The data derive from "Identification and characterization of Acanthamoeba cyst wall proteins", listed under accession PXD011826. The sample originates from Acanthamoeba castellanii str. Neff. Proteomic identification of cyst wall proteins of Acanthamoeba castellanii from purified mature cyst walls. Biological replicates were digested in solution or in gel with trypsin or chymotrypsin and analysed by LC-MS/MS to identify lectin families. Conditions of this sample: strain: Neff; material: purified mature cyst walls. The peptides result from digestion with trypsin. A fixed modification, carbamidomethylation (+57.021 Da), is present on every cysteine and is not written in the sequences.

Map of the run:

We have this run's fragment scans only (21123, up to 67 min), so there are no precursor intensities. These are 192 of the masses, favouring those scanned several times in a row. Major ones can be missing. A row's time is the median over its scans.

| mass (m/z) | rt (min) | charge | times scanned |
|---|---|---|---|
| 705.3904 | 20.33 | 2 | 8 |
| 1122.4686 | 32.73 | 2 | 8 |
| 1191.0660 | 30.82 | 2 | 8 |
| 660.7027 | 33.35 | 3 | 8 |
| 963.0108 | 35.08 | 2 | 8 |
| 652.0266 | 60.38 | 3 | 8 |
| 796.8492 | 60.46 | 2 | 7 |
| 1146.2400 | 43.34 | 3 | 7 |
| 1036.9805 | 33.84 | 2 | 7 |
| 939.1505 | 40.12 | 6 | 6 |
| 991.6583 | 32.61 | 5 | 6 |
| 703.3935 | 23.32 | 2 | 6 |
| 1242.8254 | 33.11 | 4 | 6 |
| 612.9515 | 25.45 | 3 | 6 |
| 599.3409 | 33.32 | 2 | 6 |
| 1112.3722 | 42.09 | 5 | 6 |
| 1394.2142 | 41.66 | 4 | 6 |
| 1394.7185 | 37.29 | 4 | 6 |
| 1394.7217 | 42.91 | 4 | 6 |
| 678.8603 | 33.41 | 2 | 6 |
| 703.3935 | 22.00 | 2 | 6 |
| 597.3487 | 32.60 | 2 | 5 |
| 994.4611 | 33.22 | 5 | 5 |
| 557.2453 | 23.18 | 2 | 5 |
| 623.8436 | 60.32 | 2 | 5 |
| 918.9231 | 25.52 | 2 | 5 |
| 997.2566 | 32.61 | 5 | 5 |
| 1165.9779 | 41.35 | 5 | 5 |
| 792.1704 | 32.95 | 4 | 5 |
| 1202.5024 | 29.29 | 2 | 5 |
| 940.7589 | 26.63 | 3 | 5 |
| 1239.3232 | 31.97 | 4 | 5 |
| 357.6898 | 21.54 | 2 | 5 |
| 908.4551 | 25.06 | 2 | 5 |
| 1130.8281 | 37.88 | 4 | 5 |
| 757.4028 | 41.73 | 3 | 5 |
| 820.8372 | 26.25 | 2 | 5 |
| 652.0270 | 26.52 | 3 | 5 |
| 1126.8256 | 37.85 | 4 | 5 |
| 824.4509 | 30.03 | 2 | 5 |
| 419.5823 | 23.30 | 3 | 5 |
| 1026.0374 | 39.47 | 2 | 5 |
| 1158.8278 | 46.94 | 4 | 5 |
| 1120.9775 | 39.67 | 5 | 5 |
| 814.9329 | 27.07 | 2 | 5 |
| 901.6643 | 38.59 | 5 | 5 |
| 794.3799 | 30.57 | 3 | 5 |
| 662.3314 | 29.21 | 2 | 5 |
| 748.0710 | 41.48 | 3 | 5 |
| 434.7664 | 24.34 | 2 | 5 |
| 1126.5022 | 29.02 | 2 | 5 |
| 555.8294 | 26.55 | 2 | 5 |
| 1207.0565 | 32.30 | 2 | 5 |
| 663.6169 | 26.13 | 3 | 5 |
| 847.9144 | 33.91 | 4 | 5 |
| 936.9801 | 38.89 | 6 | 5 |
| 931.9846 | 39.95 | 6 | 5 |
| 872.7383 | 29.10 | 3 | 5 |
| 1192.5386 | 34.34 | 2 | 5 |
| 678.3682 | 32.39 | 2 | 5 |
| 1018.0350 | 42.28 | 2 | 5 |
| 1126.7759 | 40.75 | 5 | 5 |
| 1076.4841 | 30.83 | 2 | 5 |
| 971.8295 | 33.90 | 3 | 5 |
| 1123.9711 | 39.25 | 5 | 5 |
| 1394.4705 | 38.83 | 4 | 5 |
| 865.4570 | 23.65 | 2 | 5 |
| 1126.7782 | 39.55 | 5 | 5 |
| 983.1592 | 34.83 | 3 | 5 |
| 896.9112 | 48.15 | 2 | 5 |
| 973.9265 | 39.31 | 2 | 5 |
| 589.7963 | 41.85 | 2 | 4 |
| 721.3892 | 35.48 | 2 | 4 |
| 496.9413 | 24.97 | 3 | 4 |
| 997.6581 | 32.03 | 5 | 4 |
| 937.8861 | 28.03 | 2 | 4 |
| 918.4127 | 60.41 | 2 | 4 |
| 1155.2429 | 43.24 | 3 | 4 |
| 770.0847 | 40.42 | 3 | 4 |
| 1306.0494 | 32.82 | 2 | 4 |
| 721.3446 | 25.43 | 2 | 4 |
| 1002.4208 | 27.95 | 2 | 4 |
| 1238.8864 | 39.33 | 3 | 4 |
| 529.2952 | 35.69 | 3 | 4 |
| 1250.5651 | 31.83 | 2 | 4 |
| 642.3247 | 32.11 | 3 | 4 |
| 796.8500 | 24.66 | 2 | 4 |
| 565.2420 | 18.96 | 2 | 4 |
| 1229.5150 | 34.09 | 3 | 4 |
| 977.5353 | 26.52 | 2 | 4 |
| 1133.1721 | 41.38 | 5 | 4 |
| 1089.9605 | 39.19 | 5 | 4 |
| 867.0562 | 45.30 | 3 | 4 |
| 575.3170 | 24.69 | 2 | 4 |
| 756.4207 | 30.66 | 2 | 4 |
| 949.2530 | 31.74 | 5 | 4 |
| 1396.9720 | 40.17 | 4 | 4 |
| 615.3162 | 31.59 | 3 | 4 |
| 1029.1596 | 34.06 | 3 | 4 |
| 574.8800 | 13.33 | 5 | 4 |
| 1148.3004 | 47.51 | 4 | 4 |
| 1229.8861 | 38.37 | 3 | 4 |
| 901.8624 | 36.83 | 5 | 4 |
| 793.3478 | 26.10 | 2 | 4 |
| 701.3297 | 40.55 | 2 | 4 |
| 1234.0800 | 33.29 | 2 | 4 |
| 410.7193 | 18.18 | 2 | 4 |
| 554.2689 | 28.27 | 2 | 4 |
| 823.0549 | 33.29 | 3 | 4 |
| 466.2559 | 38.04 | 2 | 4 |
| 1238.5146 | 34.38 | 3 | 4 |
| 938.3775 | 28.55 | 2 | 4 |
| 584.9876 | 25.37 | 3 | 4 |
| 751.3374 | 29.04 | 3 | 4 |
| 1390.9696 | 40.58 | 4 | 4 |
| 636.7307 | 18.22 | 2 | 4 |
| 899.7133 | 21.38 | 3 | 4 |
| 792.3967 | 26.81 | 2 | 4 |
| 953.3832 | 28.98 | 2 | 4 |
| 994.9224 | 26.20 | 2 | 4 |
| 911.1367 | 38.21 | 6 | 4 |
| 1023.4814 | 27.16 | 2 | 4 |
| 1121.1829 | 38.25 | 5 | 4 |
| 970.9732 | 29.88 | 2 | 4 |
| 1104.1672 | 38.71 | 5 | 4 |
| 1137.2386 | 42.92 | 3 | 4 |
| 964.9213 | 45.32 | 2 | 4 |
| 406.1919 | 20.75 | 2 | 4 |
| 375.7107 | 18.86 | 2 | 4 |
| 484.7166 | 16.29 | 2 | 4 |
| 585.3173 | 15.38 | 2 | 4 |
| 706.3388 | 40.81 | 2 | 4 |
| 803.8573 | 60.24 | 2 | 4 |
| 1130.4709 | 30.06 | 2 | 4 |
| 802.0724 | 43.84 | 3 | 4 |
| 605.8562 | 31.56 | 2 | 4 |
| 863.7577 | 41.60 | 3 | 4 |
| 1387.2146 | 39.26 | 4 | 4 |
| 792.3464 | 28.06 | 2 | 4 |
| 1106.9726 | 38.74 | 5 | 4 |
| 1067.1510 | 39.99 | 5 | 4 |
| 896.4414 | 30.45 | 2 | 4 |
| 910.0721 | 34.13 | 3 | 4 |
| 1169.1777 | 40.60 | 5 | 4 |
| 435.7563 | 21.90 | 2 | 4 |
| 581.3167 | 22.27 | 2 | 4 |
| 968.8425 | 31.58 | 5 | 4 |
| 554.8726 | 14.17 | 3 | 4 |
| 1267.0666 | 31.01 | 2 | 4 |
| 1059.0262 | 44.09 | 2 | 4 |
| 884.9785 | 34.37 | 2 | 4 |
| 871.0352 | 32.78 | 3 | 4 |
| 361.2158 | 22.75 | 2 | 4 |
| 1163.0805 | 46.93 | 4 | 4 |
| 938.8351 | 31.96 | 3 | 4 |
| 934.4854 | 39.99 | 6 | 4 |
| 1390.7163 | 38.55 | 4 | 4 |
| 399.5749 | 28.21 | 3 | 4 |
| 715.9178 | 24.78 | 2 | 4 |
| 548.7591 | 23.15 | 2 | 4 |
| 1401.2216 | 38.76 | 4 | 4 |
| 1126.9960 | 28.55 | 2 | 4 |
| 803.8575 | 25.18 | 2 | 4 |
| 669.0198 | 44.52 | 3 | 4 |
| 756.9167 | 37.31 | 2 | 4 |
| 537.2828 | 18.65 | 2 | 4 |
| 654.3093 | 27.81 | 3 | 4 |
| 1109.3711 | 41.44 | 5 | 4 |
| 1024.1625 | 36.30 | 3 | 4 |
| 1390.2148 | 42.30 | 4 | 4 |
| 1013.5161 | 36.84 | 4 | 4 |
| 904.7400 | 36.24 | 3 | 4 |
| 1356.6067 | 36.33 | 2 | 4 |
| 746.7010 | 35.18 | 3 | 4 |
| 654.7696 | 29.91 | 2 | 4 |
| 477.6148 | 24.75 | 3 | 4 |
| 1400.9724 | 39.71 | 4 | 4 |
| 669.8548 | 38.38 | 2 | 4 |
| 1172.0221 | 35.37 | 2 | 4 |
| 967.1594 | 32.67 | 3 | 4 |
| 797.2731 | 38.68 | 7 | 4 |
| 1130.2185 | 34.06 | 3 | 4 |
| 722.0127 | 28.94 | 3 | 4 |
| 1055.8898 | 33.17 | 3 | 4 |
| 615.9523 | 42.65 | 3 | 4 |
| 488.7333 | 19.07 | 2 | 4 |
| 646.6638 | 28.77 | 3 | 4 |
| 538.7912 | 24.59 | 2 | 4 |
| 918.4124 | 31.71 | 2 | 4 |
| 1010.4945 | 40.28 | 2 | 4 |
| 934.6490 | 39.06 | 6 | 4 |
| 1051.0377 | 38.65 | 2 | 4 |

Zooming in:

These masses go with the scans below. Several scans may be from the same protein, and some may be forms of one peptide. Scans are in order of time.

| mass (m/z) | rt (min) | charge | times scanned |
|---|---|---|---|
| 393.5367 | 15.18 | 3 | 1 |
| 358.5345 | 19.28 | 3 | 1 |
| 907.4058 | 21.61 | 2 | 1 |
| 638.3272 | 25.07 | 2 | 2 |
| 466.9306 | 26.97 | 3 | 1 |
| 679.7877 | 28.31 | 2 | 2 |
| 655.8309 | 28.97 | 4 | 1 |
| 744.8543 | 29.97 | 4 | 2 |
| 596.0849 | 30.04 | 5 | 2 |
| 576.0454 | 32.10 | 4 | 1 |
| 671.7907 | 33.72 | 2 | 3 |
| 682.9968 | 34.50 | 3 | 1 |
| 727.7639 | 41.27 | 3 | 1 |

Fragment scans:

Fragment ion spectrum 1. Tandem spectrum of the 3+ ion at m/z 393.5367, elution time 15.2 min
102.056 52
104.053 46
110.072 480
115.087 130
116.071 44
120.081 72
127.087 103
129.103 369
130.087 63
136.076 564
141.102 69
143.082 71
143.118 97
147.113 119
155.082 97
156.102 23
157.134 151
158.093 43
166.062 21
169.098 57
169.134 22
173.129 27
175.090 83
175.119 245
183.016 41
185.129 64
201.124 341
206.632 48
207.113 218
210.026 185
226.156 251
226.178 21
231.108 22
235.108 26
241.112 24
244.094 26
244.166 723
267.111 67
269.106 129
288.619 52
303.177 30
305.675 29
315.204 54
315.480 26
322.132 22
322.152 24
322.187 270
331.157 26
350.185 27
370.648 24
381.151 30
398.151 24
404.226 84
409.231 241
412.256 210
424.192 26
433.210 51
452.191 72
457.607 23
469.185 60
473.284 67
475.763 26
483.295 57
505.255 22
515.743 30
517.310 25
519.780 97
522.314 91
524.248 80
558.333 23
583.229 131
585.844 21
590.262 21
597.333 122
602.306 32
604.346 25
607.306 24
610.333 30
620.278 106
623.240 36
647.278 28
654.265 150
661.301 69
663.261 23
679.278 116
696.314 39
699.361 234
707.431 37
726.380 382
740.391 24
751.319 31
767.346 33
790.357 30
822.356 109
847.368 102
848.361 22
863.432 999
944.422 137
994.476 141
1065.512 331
Possible sequences: {"LAMHENAPAPK": 0.99}
Labelled peaks: Imm-E (102.056); Imm-M (104.053); Imm-H (110.072); y1-H2O+ (129.103); y1-NH3+ (130.087); int(AP-CO) (141.102); y1+ (147.113); a2+ (157.134); int(AP) (169.098); b2+ (185.129); y4++ (206.632); y2-H2O+ (226.156); int(MH-CO) (241.112); int(EN) (244.094); y2+ (244.166); int(HE) (267.111); int(MH) (269.106); y3+ (315.204); int(HEN) (381.151); int(MHE) (398.151); y4+ (412.256); b8-NH3++ (424.192); int(HENA) (452.191); int(AMHE) (469.185); y5+ (483.295); y10-H2O++ (524.248); y6+ (597.333); b6-NH3+ (679.278); b6+ (696.314); y7+ (726.380); b7+ (767.346); b8-NH3+ (847.368); y8+ (863.432); y9+ (994.476); y10+ (1065.512)

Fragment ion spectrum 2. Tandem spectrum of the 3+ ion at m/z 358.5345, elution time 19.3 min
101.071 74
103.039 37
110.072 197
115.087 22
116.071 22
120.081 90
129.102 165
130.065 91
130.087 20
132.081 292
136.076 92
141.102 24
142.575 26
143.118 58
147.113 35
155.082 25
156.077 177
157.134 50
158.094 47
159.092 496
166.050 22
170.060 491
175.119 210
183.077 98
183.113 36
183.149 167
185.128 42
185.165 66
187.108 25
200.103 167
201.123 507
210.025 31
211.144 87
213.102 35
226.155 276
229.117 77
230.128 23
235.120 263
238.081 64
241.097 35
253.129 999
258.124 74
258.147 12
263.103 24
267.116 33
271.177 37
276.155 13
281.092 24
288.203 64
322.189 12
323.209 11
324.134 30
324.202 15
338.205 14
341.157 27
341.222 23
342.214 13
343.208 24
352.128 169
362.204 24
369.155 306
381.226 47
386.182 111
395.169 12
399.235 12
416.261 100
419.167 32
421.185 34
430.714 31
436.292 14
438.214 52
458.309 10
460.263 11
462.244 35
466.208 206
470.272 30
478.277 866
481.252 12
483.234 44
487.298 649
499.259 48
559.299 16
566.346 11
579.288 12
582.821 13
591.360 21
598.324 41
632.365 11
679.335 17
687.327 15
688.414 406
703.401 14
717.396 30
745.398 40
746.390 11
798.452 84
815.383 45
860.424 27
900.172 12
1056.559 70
Possible sequences: {"WAQPLPKPH": 0.99}
Labelled peaks: Imm-Q (101.071); Imm-H (110.072); y1+ (156.077); Imm-W (159.092); int(PL-CO) (183.149); int(AQ) (200.103); int(PL) (211.144); int(PK) (226.155); a2+ (230.128); y2-H2O+ (235.120); y2+ (253.129); b2+ (258.124); int(PKP) (323.209); b3-NH3+ (369.155); y3+ (381.226); b3+ (386.182); int(PLPK) (436.292); y4-H2O+ (460.263); b4-NH3+ (466.208); y4+ (478.277); b4+ (483.234); b5-NH3+ (579.288); y5+ (591.360); y6+ (688.414)

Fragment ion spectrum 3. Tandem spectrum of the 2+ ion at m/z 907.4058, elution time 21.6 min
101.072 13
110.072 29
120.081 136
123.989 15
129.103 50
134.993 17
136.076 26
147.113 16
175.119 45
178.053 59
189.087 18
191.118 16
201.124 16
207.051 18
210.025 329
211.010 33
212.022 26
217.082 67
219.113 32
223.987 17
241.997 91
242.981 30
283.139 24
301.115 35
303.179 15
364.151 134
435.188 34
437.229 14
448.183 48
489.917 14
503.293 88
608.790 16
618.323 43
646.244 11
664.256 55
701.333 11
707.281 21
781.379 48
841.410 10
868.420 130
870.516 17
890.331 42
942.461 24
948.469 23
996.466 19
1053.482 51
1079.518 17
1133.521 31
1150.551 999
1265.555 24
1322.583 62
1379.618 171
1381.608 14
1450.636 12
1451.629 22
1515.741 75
Possible sequences: {"TDFAGGDPGQSYDSIQR": 0.99}
Labelled peaks: Imm-Q (101.072); Imm-F (120.081); Imm-Y (136.076); y1+ (175.119); a2+ (189.087); int(FA-CO) (191.118); int(SI) (201.124); b2+ (217.082); int(FA) (219.113); int(PGQ) (283.139); int(AGGD) (301.115); y2+ (303.179); b3+ (364.151); b4+ (435.188); y4+ (503.293); y5+ (618.323); b7-H2O+ (646.244); b7+ (664.256); y6+ (781.379); y7+ (868.420); y8+ (996.466); y9+ (1053.482); y10-NH3+ (1133.521); y10+ (1150.551); y11+ (1265.555); y12+ (1322.583); y13+ (1379.618); y14+ (1450.636)

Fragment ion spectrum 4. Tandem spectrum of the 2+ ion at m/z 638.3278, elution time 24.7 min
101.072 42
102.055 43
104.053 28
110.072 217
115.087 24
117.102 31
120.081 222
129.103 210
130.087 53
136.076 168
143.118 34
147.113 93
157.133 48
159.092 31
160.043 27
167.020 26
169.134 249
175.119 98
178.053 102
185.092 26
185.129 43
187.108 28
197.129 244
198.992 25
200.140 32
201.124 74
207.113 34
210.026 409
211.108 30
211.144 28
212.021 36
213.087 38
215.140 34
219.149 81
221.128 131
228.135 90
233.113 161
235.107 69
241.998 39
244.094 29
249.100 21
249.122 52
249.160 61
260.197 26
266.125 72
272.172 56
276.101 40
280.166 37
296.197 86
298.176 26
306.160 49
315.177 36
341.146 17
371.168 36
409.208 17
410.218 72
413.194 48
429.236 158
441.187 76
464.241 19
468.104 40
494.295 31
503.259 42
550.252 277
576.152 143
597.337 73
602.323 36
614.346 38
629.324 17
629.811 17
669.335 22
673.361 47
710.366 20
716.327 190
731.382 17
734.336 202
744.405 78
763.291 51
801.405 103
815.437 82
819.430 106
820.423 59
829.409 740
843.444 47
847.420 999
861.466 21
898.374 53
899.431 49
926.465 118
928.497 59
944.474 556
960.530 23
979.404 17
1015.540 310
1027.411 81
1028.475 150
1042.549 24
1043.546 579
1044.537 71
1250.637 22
Possible sequences: {"HQFHPSLPVVD": 0.99}
Labelled peaks: Imm-Q (101.072); Imm-H (110.072); Imm-F (120.081); int(PV-CO) (169.134); int(PS) (185.092); int(PV) (197.129); int(SL) (201.124); int(LP) (211.144); y2+ (233.113); b2-NH3+ (249.100); b2+ (266.125); int(PSL-H2O) (280.166); int(PVV) (296.197); int(PSL) (298.176); b3+ (413.194); y4+ (429.236); int(PSLPV) (494.295); b4+ (550.252); precursor-H2O++ (629.324); precursor-NH3++ (629.811); b6-H2O+ (716.327); b6+ (734.336); a7+ (819.430); b7-H2O+ (829.409); b7+ (847.420); b8-H2O+ (926.465); b8+ (944.474); b9+ (1043.546)

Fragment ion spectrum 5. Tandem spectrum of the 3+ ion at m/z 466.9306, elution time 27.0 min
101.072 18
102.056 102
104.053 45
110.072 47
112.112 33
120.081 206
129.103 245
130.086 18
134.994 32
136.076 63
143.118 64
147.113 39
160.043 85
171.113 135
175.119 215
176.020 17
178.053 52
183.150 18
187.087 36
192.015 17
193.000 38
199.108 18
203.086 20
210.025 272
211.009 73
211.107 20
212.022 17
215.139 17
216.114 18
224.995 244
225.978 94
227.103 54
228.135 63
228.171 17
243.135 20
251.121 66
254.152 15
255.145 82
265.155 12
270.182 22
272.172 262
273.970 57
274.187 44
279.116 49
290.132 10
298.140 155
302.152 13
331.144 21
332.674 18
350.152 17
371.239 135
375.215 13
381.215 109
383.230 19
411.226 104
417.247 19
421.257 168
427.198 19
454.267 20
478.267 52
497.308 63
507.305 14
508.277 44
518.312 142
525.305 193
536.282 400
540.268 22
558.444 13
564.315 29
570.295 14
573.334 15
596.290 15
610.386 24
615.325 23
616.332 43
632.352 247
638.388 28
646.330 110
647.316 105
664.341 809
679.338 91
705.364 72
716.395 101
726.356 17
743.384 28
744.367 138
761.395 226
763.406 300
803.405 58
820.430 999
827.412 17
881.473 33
Possible sequences: {"KVPEAIENFVPR": 0.99}
Labelled peaks: Imm-E (102.056); Imm-F (120.081); y1+ (175.119); b2+ (228.171); b5-H2O++ (254.152); y2-NH3+ (255.145); y2+ (272.172); int(PEA) (298.140); y3+ (371.239); b7-H2O++ (375.215); int(PEAI) (411.226); b4+ (454.267); a5+ (497.308); b5-NH3+ (508.277); y4+ (518.312); b5+ (525.305); int(PEAIE) (540.268); y5-NH3+ (615.325); y5+ (632.352); b6+ (638.388); y6-H2O+ (743.384); y6-NH3+ (744.367); y6+ (761.395); b8+ (881.473)

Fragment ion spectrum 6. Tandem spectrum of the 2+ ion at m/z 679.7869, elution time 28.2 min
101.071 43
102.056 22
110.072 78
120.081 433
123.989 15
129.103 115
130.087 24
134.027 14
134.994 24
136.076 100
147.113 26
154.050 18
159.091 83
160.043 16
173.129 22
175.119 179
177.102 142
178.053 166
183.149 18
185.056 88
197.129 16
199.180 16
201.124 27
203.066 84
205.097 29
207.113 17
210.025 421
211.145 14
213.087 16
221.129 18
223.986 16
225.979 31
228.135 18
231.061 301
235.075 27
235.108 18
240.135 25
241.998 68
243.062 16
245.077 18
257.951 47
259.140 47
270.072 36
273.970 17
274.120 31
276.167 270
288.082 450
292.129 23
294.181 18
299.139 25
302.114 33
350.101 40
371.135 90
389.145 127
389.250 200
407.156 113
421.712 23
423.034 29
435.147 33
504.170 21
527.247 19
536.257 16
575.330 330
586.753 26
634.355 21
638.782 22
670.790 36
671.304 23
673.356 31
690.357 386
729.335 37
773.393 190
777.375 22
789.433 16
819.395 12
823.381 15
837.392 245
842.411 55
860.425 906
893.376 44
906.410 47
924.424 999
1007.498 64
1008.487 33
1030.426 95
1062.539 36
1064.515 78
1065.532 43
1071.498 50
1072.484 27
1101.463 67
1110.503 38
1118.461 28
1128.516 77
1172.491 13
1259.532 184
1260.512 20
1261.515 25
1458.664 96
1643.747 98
Possible sequences: {"DDGFSM(ox)DWITR": 0.99}
Labelled peaks: Imm-F (120.081); Imm-W (159.091); y1+ (175.119); int(GF-CO) (177.102); a2+ (203.066); int(GF) (205.097); int(FS-CO) (207.113); b2+ (231.061); int(SM(ox)) (235.075); int(FS) (235.108); y2-NH3+ (259.140); b3-H2O+ (270.072); int(DW-CO) (274.120); y2+ (276.167); b3+ (288.082); int(GFS) (292.129); int(DW) (302.114); int(SM(ox)D) (350.101); y3+ (389.250); a4+ (407.156); b4+ (435.147); b5-H2O+ (504.170); y8-H2O++ (527.247); y4+ (575.330); y5+ (690.357); y6-CH4SO+ (773.393); y6+ (837.392); y7-CH4SO+ (860.425); y7-H2O+ (906.410); y7+ (924.424); y8-CH4SO+ (1007.498); y9-CH4SO+ (1064.515); y8+ (1071.498); y9-H2O+ (1110.503); y9+ (1128.516)

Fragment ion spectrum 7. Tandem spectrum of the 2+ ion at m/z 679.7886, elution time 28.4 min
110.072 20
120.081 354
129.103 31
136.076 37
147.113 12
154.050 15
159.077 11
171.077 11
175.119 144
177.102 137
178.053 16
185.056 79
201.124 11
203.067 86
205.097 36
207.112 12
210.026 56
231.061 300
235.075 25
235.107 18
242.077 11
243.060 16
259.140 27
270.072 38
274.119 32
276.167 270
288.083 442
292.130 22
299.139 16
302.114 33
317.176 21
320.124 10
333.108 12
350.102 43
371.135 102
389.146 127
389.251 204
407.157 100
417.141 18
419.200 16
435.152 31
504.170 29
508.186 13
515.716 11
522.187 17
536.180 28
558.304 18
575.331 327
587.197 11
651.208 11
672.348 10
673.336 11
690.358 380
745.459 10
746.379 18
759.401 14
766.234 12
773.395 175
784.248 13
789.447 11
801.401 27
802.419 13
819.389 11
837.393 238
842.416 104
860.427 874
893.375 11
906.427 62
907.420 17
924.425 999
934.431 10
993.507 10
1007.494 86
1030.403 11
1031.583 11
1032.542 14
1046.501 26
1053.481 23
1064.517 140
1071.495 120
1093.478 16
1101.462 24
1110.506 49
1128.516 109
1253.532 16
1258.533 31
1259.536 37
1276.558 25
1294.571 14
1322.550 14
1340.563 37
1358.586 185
The same precursor as scan 6 and at about the same time. Recurring here: scan 6's y2+, y3+, y4+, y5+, y6+, y7+, y8+ and y9+.
Possible sequences: {"DDGFSM(ox)DWITR": 0.99}
Labelled peaks: Imm-F (120.081); y1+ (175.119); int(GF-CO) (177.102); a2+ (203.067); int(GF) (205.097); int(FS-CO) (207.112); b2+ (231.061); int(SM(ox)) (235.075); int(FS) (235.107); y2-NH3+ (259.140); b3-H2O+ (270.072); int(DW-CO) (274.119); y2+ (276.167); b3+ (288.083); int(GFS) (292.130); int(DW) (302.114); int(DGF) (320.124); int(SM(ox)D) (350.102); y3+ (389.251); a4+ (407.157); b4-H2O+ (417.141); y6++ (419.200); b4+ (435.152); b5-H2O+ (504.170); b5+ (522.187); int(SM(ox)DW) (536.180); y4-NH3+ (558.304); y4+ (575.331); b6-H2O+ (651.208); y5-H2O+ (672.348); y5-NH3+ (673.336); y5+ (690.358); b7-H2O+ (766.234); y6-CH4SO+ (773.395); b7+ (784.248); y6-H2O+ (819.389); y6+ (837.393); y7-CH4SO+ (860.427); y7+ (924.425); y8-CH4SO+ (1007.494); y8-H2O+ (1053.481); y9-CH4SO+ (1064.517); y8+ (1071.495); y9-H2O+ (1110.506); y9+ (1128.516)

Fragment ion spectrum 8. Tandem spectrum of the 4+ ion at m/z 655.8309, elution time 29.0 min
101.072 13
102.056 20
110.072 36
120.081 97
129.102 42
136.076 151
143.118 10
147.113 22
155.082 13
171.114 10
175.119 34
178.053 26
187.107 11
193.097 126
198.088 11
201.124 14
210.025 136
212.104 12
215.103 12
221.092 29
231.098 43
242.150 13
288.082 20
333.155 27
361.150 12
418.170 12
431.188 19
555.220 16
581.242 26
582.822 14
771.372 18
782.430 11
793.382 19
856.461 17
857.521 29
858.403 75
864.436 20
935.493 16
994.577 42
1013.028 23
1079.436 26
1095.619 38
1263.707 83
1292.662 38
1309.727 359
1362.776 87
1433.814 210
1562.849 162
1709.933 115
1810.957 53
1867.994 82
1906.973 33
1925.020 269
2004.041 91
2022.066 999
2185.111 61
Possible sequences: {"GYGGTYPGGTFEAVVNRPVHVTWR": 0.99}
Labelled peaks: Imm-E (102.056); Imm-H (110.072); Imm-F (120.081); Imm-Y (136.076); int(AV-CO) (143.118); int(PG) (155.082); int(AV) (171.114); y1+ (175.119); a2+ (193.097); int(VT) (201.124); int(PGG) (212.104); b2+ (221.092); b5-H2O+ (418.170); b6-H2O+ (581.242); y9++ (582.822); y10+ (1263.707); y11+ (1362.776); y12+ (1433.814); y13+ (1562.849); y14+ (1709.933); y15+ (1810.957); y16+ (1867.994); y17+ (1925.020); y18-H2O+ (2004.041); y18+ (2022.066); y19+ (2185.111)

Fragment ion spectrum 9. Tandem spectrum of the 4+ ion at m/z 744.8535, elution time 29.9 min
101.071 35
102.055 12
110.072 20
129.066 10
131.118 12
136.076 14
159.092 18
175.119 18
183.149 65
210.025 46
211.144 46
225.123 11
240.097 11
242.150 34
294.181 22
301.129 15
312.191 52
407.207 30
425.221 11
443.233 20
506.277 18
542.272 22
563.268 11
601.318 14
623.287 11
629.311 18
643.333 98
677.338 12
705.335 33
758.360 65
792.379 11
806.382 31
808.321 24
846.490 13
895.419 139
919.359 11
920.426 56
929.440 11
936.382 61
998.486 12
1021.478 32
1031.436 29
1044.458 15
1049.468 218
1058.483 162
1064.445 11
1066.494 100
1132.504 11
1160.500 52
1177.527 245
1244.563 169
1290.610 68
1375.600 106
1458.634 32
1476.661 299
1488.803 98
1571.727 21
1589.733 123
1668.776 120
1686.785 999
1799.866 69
Possible sequences: {"IQYHYTNEQLPLTMWYHDHVMTR": 0.99}
Labelled peaks: Imm-Q (101.071); Imm-E (102.055); Imm-H (110.072); Imm-Y (136.076); Imm-W (159.092); y1+ (175.119); int(LP-CO) (183.149); int(LP) (211.144); b2-NH3+ (225.123); b2+ (242.150); int(PLT-H2O) (294.181); int(YH) (301.129); int(PLT) (312.191); y3+ (407.207); int(PLTM) (443.233); y4+ (506.277); b4+ (542.272); int(PLTMW) (629.311); y5+ (643.333); a5+ (677.338); b5+ (705.335); y6+ (758.360); int(PLTMWY) (792.379); b6+ (806.382); y7+ (895.419); b7+ (920.426); a8+ (1021.478); b8+ (1049.468); y8+ (1058.483); b9-NH3+ (1160.500); b9+ (1177.527); y9+ (1244.563); b10+ (1290.610); y10+ (1375.600); y11-H2O+ (1458.634); y11+ (1476.661); y12-H2O+ (1571.727); y12+ (1589.733); y13-H2O+ (1668.776); y13+ (1686.785); y14+ (1799.866)

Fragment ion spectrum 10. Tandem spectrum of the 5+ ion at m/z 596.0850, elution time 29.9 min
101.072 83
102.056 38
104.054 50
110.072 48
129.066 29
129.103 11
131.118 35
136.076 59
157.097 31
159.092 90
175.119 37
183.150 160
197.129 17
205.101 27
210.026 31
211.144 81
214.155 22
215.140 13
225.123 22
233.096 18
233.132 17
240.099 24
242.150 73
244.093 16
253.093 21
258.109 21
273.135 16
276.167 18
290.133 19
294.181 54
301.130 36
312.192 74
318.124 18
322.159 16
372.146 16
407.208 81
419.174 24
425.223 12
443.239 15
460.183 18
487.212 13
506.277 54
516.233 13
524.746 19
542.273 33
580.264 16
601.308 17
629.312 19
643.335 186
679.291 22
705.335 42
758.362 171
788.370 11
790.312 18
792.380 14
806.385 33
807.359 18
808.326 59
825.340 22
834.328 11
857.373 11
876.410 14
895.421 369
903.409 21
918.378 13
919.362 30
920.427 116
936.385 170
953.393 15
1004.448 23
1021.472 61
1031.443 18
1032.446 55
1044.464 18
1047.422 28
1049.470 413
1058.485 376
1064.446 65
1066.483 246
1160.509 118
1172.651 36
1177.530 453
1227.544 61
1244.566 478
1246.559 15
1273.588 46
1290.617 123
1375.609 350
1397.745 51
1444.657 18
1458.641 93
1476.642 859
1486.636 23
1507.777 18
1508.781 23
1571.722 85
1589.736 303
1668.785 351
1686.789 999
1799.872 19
The same neutral mass as scan 9, in a different charge state and at about the same time. The peaks in common include that scan's y7+, y8+, y9+, y10+, y11+, y12+, y13+ and y14+.
Possible sequences: {"IQYHYTNEQLPLTMWYHDHVMTR": 0.99}
Labelled peaks: Imm-Q (101.072); Imm-E (102.056); Imm-M (104.054); Imm-H (110.072); Imm-Y (136.076); Imm-W (159.092); y1+ (175.119); int(LP-CO) (183.150); int(LT-H2O) (197.129); int(TM-CO) (205.101); int(LP) (211.144); a2+ (214.155); int(LT) (215.140); b2-NH3+ (225.123); int(TM) (233.096); int(EQ-H2O) (240.099); b2+ (242.150); int(NE) (244.093); int(HD) (253.093); int(EQ) (258.109); int(YH-CO) (273.135); y2+ (276.167); int(PLT-H2O) (294.181); int(YH) (301.130); int(PLT) (312.192); y3+ (407.208); int(TMW) (419.174); int(WYH) (487.212); y4+ (506.277); b8-H2O++ (516.233); b4+ (542.273); b9-H2O++ (580.264); int(PLTMW) (629.312); y5+ (643.335); b5+ (705.335); y6+ (758.362); b6-H2O+ (788.370); int(PLTMWY) (792.380); b6+ (806.385); y7+ (895.421); b7-NH3+ (903.409); b7+ (920.427); a8+ (1021.472); b8-NH3+ (1032.446); b8+ (1049.470); y8+ (1058.485); b9-NH3+ (1160.509); b9+ (1177.530); y9-NH3+ (1227.544); y9+ (1244.566); b10-NH3+ (1273.588); b10+ (1290.617); y10+ (1375.609); y11-H2O+ (1458.641); y11+ (1476.642); y12-H2O+ (1571.722); y12+ (1589.736); y13-H2O+ (1668.785); y13+ (1686.789); y14+ (1799.872)

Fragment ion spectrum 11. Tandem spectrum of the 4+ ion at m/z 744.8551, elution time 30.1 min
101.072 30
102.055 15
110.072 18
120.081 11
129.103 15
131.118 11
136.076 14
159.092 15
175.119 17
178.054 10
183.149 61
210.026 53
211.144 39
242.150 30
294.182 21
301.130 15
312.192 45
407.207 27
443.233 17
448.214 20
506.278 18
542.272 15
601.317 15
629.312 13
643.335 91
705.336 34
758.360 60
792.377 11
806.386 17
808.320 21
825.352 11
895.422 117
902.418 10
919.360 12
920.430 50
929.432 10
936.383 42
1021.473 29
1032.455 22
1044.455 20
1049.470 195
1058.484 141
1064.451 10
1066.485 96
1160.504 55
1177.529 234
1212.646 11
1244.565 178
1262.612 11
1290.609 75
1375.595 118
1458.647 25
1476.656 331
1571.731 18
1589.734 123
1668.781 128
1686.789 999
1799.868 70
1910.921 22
The same neutral mass as scan 10, in a different charge state and at about the same time. Recurring here: scan 10's y7+, y8+, y9+, y10+, y11+, y12+, y13+ and y14+.
Possible sequences: {"IQYHYTNEQLPLTMWYHDHVMTR": 0.99}
Labelled peaks: Imm-Q (101.072); Imm-E (102.055); Imm-H (110.072); Imm-Y (136.076); Imm-W (159.092); y1+ (175.119); int(LP-CO) (183.149); int(LP) (211.144); b2+ (242.150); int(PLT-H2O) (294.182); int(YH) (301.130); int(PLT) (312.192); y3+ (407.207); int(PLTM) (443.233); y7++ (448.214); y4+ (506.278); b4+ (542.272); int(PLTMW) (629.312); y5+ (643.335); b5+ (705.336); y6+ (758.360); int(PLTMWY) (792.377); b6+ (806.386); y7+ (895.422); b7-H2O+ (902.418); b7+ (920.430); a8+ (1021.473); b8+ (1049.470); y8+ (1058.484); b9-NH3+ (1160.504); b9+ (1177.529); y9+ (1244.565); a10+ (1262.612); b10+ (1290.609); y10+ (1375.595); y11-H2O+ (1458.647); y11+ (1476.656); y12-H2O+ (1571.731); y12+ (1589.734); y13-H2O+ (1668.781); y13+ (1686.789); y14+ (1799.868); y15-NH3+ (1910.921)

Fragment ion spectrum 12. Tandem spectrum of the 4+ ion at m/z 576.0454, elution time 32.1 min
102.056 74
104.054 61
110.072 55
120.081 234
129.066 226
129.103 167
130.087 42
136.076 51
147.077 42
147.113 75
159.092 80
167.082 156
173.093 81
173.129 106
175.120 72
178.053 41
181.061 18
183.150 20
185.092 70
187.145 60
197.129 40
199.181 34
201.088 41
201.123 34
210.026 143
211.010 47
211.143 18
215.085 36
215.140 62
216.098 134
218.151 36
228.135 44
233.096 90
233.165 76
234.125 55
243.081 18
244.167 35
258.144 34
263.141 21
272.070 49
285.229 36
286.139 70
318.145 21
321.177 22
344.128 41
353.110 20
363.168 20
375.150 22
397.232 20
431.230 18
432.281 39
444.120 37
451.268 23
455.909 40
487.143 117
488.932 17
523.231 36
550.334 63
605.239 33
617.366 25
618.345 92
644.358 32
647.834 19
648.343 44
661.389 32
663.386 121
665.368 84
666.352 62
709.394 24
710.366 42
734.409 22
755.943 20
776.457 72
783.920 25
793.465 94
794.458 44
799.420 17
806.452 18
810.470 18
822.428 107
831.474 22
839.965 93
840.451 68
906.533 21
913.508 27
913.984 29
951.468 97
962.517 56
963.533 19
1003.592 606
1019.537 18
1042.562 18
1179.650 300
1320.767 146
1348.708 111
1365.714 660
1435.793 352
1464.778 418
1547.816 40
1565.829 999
Possible sequences: {"EMTNFLTVADHELRPDLTAK": 0.99}
Labelled peaks: a1+ (102.056); Imm-M (104.054); Imm-H (110.072); Imm-F (120.081); y1-H2O+ (129.103); y1-NH3+ (130.087); y1+ (147.113); int(TA) (173.093); int(LT-CO) (187.145); int(LT-H2O) (197.129); y2-NH3+ (201.123); int(LT) (215.140); int(TN) (216.098); y2+ (218.151); a2+ (233.096); b2-H2O+ (243.081); int(VAD) (286.139); b3-H2O+ (344.128); int(TNF) (363.168); y4+ (432.281); y12+++ (455.909); y13+++ (488.932); b5-H2O+ (605.239); y6+ (644.358); y11++ (647.834); y15++ (839.965); y16++ (913.508); y10+ (1179.650); y12+ (1365.714); y13+ (1464.778); y14-H2O+ (1547.816); y14+ (1565.829)

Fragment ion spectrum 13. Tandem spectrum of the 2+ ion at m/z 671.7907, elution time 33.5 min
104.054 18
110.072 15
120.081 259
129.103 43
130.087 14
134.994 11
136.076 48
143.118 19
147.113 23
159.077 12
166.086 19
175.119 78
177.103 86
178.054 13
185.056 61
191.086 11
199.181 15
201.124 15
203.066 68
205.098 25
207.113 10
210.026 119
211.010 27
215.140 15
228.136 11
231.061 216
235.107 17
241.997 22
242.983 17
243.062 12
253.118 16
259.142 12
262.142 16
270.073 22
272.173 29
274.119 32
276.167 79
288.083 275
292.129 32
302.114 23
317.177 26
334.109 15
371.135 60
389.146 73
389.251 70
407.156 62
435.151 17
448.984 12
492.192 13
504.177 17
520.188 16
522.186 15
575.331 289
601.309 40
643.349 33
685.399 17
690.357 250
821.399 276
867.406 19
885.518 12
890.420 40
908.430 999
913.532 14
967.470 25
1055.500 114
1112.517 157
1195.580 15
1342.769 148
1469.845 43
Against scan 6, this peptide measures about 15.99 Da lighter. The peaks in common include that scan's b2+, b3+, b4+, y1+, y2+, y3+, y4+ and y5+. Moved by the same mass: scan 6's y6+ to 821.399, y7+ to 908.430, y8+ to 1055.500, y9+ to 1112.517.
Possible sequences: {"DDGFSMDWITR": 0.99}
Labelled peaks: Imm-M (104.054); Imm-F (120.081); y1+ (175.119); int(GF-CO) (177.103); a2+ (203.066); int(GF) (205.098); int(FS-CO) (207.113); int(IT) (215.140); b2+ (231.061); int(FS) (235.107); y2-NH3+ (259.142); b3-H2O+ (270.073); int(DW-CO) (274.119); y2+ (276.167); b3+ (288.083); int(GFS) (292.129); int(DW) (302.114); int(SMD) (334.109); y3+ (389.251); a4+ (407.156); b4+ (435.151); b5-H2O+ (504.177); int(SMDW) (520.188); b5+ (522.186); y4+ (575.331); y5+ (690.357); y6+ (821.399); y7-H2O+ (890.420); y7+ (908.430); y8+ (1055.500); y9+ (1112.517)

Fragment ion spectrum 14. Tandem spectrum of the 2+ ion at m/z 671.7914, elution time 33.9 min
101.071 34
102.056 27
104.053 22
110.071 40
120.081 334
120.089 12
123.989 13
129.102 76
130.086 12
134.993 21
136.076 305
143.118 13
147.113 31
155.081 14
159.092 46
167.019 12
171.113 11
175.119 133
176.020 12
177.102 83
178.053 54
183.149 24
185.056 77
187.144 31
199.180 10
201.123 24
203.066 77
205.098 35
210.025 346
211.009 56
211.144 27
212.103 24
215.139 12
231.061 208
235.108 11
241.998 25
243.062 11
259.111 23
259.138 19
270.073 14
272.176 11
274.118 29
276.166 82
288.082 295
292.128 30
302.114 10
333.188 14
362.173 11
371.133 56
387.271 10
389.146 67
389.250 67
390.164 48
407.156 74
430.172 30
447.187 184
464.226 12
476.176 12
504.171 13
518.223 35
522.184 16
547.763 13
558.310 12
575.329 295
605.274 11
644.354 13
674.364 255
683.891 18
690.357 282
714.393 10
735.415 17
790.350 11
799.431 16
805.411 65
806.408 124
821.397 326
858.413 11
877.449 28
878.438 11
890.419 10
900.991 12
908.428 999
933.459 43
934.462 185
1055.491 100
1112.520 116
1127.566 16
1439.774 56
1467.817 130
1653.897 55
Same precursor as scan 13 and at about the same time. The peaks in common include scan 13's y2+, y3+, y4+, y5+, y6+, y7+, y8+ and y9+.
Possible sequences: {"DDGFSMDWITR": 0.99}
Labelled peaks: Imm-M (104.053); Imm-F (120.081); Imm-W (159.092); y1+ (175.119); int(GF-CO) (177.102); int(IT-CO) (187.144); a2+ (203.066); int(GF) (205.098); int(IT) (215.139); b2+ (231.061); int(FS) (235.108); y2-NH3+ (259.138); b3-H2O+ (270.073); int(DW-CO) (274.118); y2+ (276.166); b3+ (288.082); int(GFS) (292.128); int(DW) (302.114); y3+ (389.250); int(DGFS) (407.156); b5-H2O+ (504.171); b5+ (522.184); y9-H2O++ (547.763); y4+ (575.329); y10-H2O++ (605.274); y5+ (690.357); y6+ (821.397); y7-H2O+ (890.419); y7+ (908.428); y8+ (1055.491); y9+ (1112.520)

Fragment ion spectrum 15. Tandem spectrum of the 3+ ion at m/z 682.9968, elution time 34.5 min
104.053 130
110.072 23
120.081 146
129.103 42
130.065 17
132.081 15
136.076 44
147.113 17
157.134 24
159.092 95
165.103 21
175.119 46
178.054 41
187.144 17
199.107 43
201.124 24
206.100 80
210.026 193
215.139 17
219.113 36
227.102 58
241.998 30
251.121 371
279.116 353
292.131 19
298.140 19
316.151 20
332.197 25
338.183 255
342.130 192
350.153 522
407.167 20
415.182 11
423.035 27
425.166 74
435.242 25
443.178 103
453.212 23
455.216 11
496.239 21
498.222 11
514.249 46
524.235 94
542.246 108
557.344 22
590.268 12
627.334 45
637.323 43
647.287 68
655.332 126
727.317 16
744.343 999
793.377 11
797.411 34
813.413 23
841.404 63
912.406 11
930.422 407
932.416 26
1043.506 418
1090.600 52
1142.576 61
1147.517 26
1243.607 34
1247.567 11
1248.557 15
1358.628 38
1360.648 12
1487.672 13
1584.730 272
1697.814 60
Possible sequences: {"MFALPEDTVLWPGHDYR": 0.99}
Labelled peaks: Imm-M (104.053); Imm-H (110.072); Imm-F (120.081); Imm-Y (136.076); Imm-W (159.092); y1+ (175.119); int(PE-CO) (199.107); int(TV) (201.124); int(FA) (219.113); int(PE) (227.102); a2+ (251.121); b2+ (279.116); int(DTV-H2O) (298.140); int(DTV) (316.151); int(FAL) (332.197); y2+ (338.183); int(PED) (342.130); b3+ (350.153); int(PGHD) (407.167); int(PEDT) (443.178); y3+ (453.212); int(LPED) (455.216); int(PEDTV) (542.246); y4+ (590.268); y5+ (647.287); int(PEDTVL) (655.332); y6-NH3+ (727.317); y6+ (744.343); y7-H2O+ (912.406); y7+ (930.422); y8+ (1043.506); y9+ (1142.576); y10+ (1243.607); y12+ (1487.672); y13+ (1584.730); y14+ (1697.814)

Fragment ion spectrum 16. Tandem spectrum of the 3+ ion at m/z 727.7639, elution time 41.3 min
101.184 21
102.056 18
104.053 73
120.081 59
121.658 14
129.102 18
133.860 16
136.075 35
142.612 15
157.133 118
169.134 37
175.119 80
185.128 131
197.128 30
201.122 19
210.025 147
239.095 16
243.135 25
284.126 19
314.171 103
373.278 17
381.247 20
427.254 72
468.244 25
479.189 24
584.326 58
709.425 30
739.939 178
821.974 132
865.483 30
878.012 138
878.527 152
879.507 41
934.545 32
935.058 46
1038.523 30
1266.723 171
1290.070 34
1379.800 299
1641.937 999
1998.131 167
Possible sequences: {"ALELIYVLVNAENVRPLVR": 0.99}
Labelled peaks: Imm-E (102.056); Imm-Y (136.075); a2+ (157.133); y1+ (175.119); b2+ (185.128); int(LE) (243.135); b3+ (314.171); b4+ (427.254); y10++ (584.326); y13++ (739.939); y15++ (878.012); y16++ (934.545); y11+ (1266.723); y12+ (1379.800); y14+ (1641.937)

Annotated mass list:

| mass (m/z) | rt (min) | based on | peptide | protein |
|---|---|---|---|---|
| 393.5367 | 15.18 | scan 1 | LAMHENAPAPK | Metallobeta-lactamase domain containing protein (L8H1I3) |
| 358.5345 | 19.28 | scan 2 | WAQPLPKPH | Twinarginine translocation pathway protein, putative (L8HFQ2) |
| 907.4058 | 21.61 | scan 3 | TDFAGGDPGQSYDSIQR | Metallobeta-lactamase domain containing protein (L8H1I3) |
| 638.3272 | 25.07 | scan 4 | HQFHPSLPVVD | Twinarginine translocation pathway protein, putative (L8HFQ2) |
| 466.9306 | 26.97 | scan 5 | KVPEAIENFVPR | AP-1 complex subunit gamma (L8GMK5) |
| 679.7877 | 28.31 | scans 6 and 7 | DDGFSM(ox)DWITR | Twinarginine translocation pathway protein, putative (L8HFQ2) |
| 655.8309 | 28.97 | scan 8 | GYGGTYPGGTFEAVVNRPVHVTWR | Twinarginine translocation pathway protein, putative (L8HFQ2) |
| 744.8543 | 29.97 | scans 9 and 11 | IQYHYTNEQLPLTMWYHDHVMTR | Twinarginine translocation pathway protein, putative (L8HFQ2) |
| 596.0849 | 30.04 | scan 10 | IQYHYTNEQLPLTMWYHDHVMTR | Twinarginine translocation pathway protein, putative (L8HFQ2) |
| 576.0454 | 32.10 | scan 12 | EMTNFLTVADHELRPDLTAK | AP-1 complex subunit gamma (L8GMK5) |
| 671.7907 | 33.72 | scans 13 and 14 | DDGFSMDWITR | Twinarginine translocation pathway protein, putative (L8HFQ2) |
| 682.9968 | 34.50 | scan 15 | MFALPEDTVLWPGHDYR | Metallobeta-lactamase domain containing protein (L8H1I3) |
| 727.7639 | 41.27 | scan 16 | ALELIYVLVNAENVRPLVR | AP-1 complex subunit gamma (L8GMK5) |

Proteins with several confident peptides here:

- Scans 1, 3 and 15: 3 peptides of Metallobeta-lactamase domain containing protein (ACA1_155650, L8H1I3). These scans cover residues 85-95 and 150-183 of its 374 residues.
- Scans 2, 4, 6, 7, 8, 9, 10, 11, 13 and 14: 5 peptides of Twinarginine translocation pathway protein, putative (ACA1_068450, L8HFQ2). These scans cover residues 34-42, 65-75, 78-101, 143-153 and 157-179 of its 588 residues.
- Scans 5, 12 and 16: 3 peptides of AP-1 complex subunit gamma (ACA1_138990, L8GMK5). These scans cover residues 125-136 and 326-364 of its 782 residues.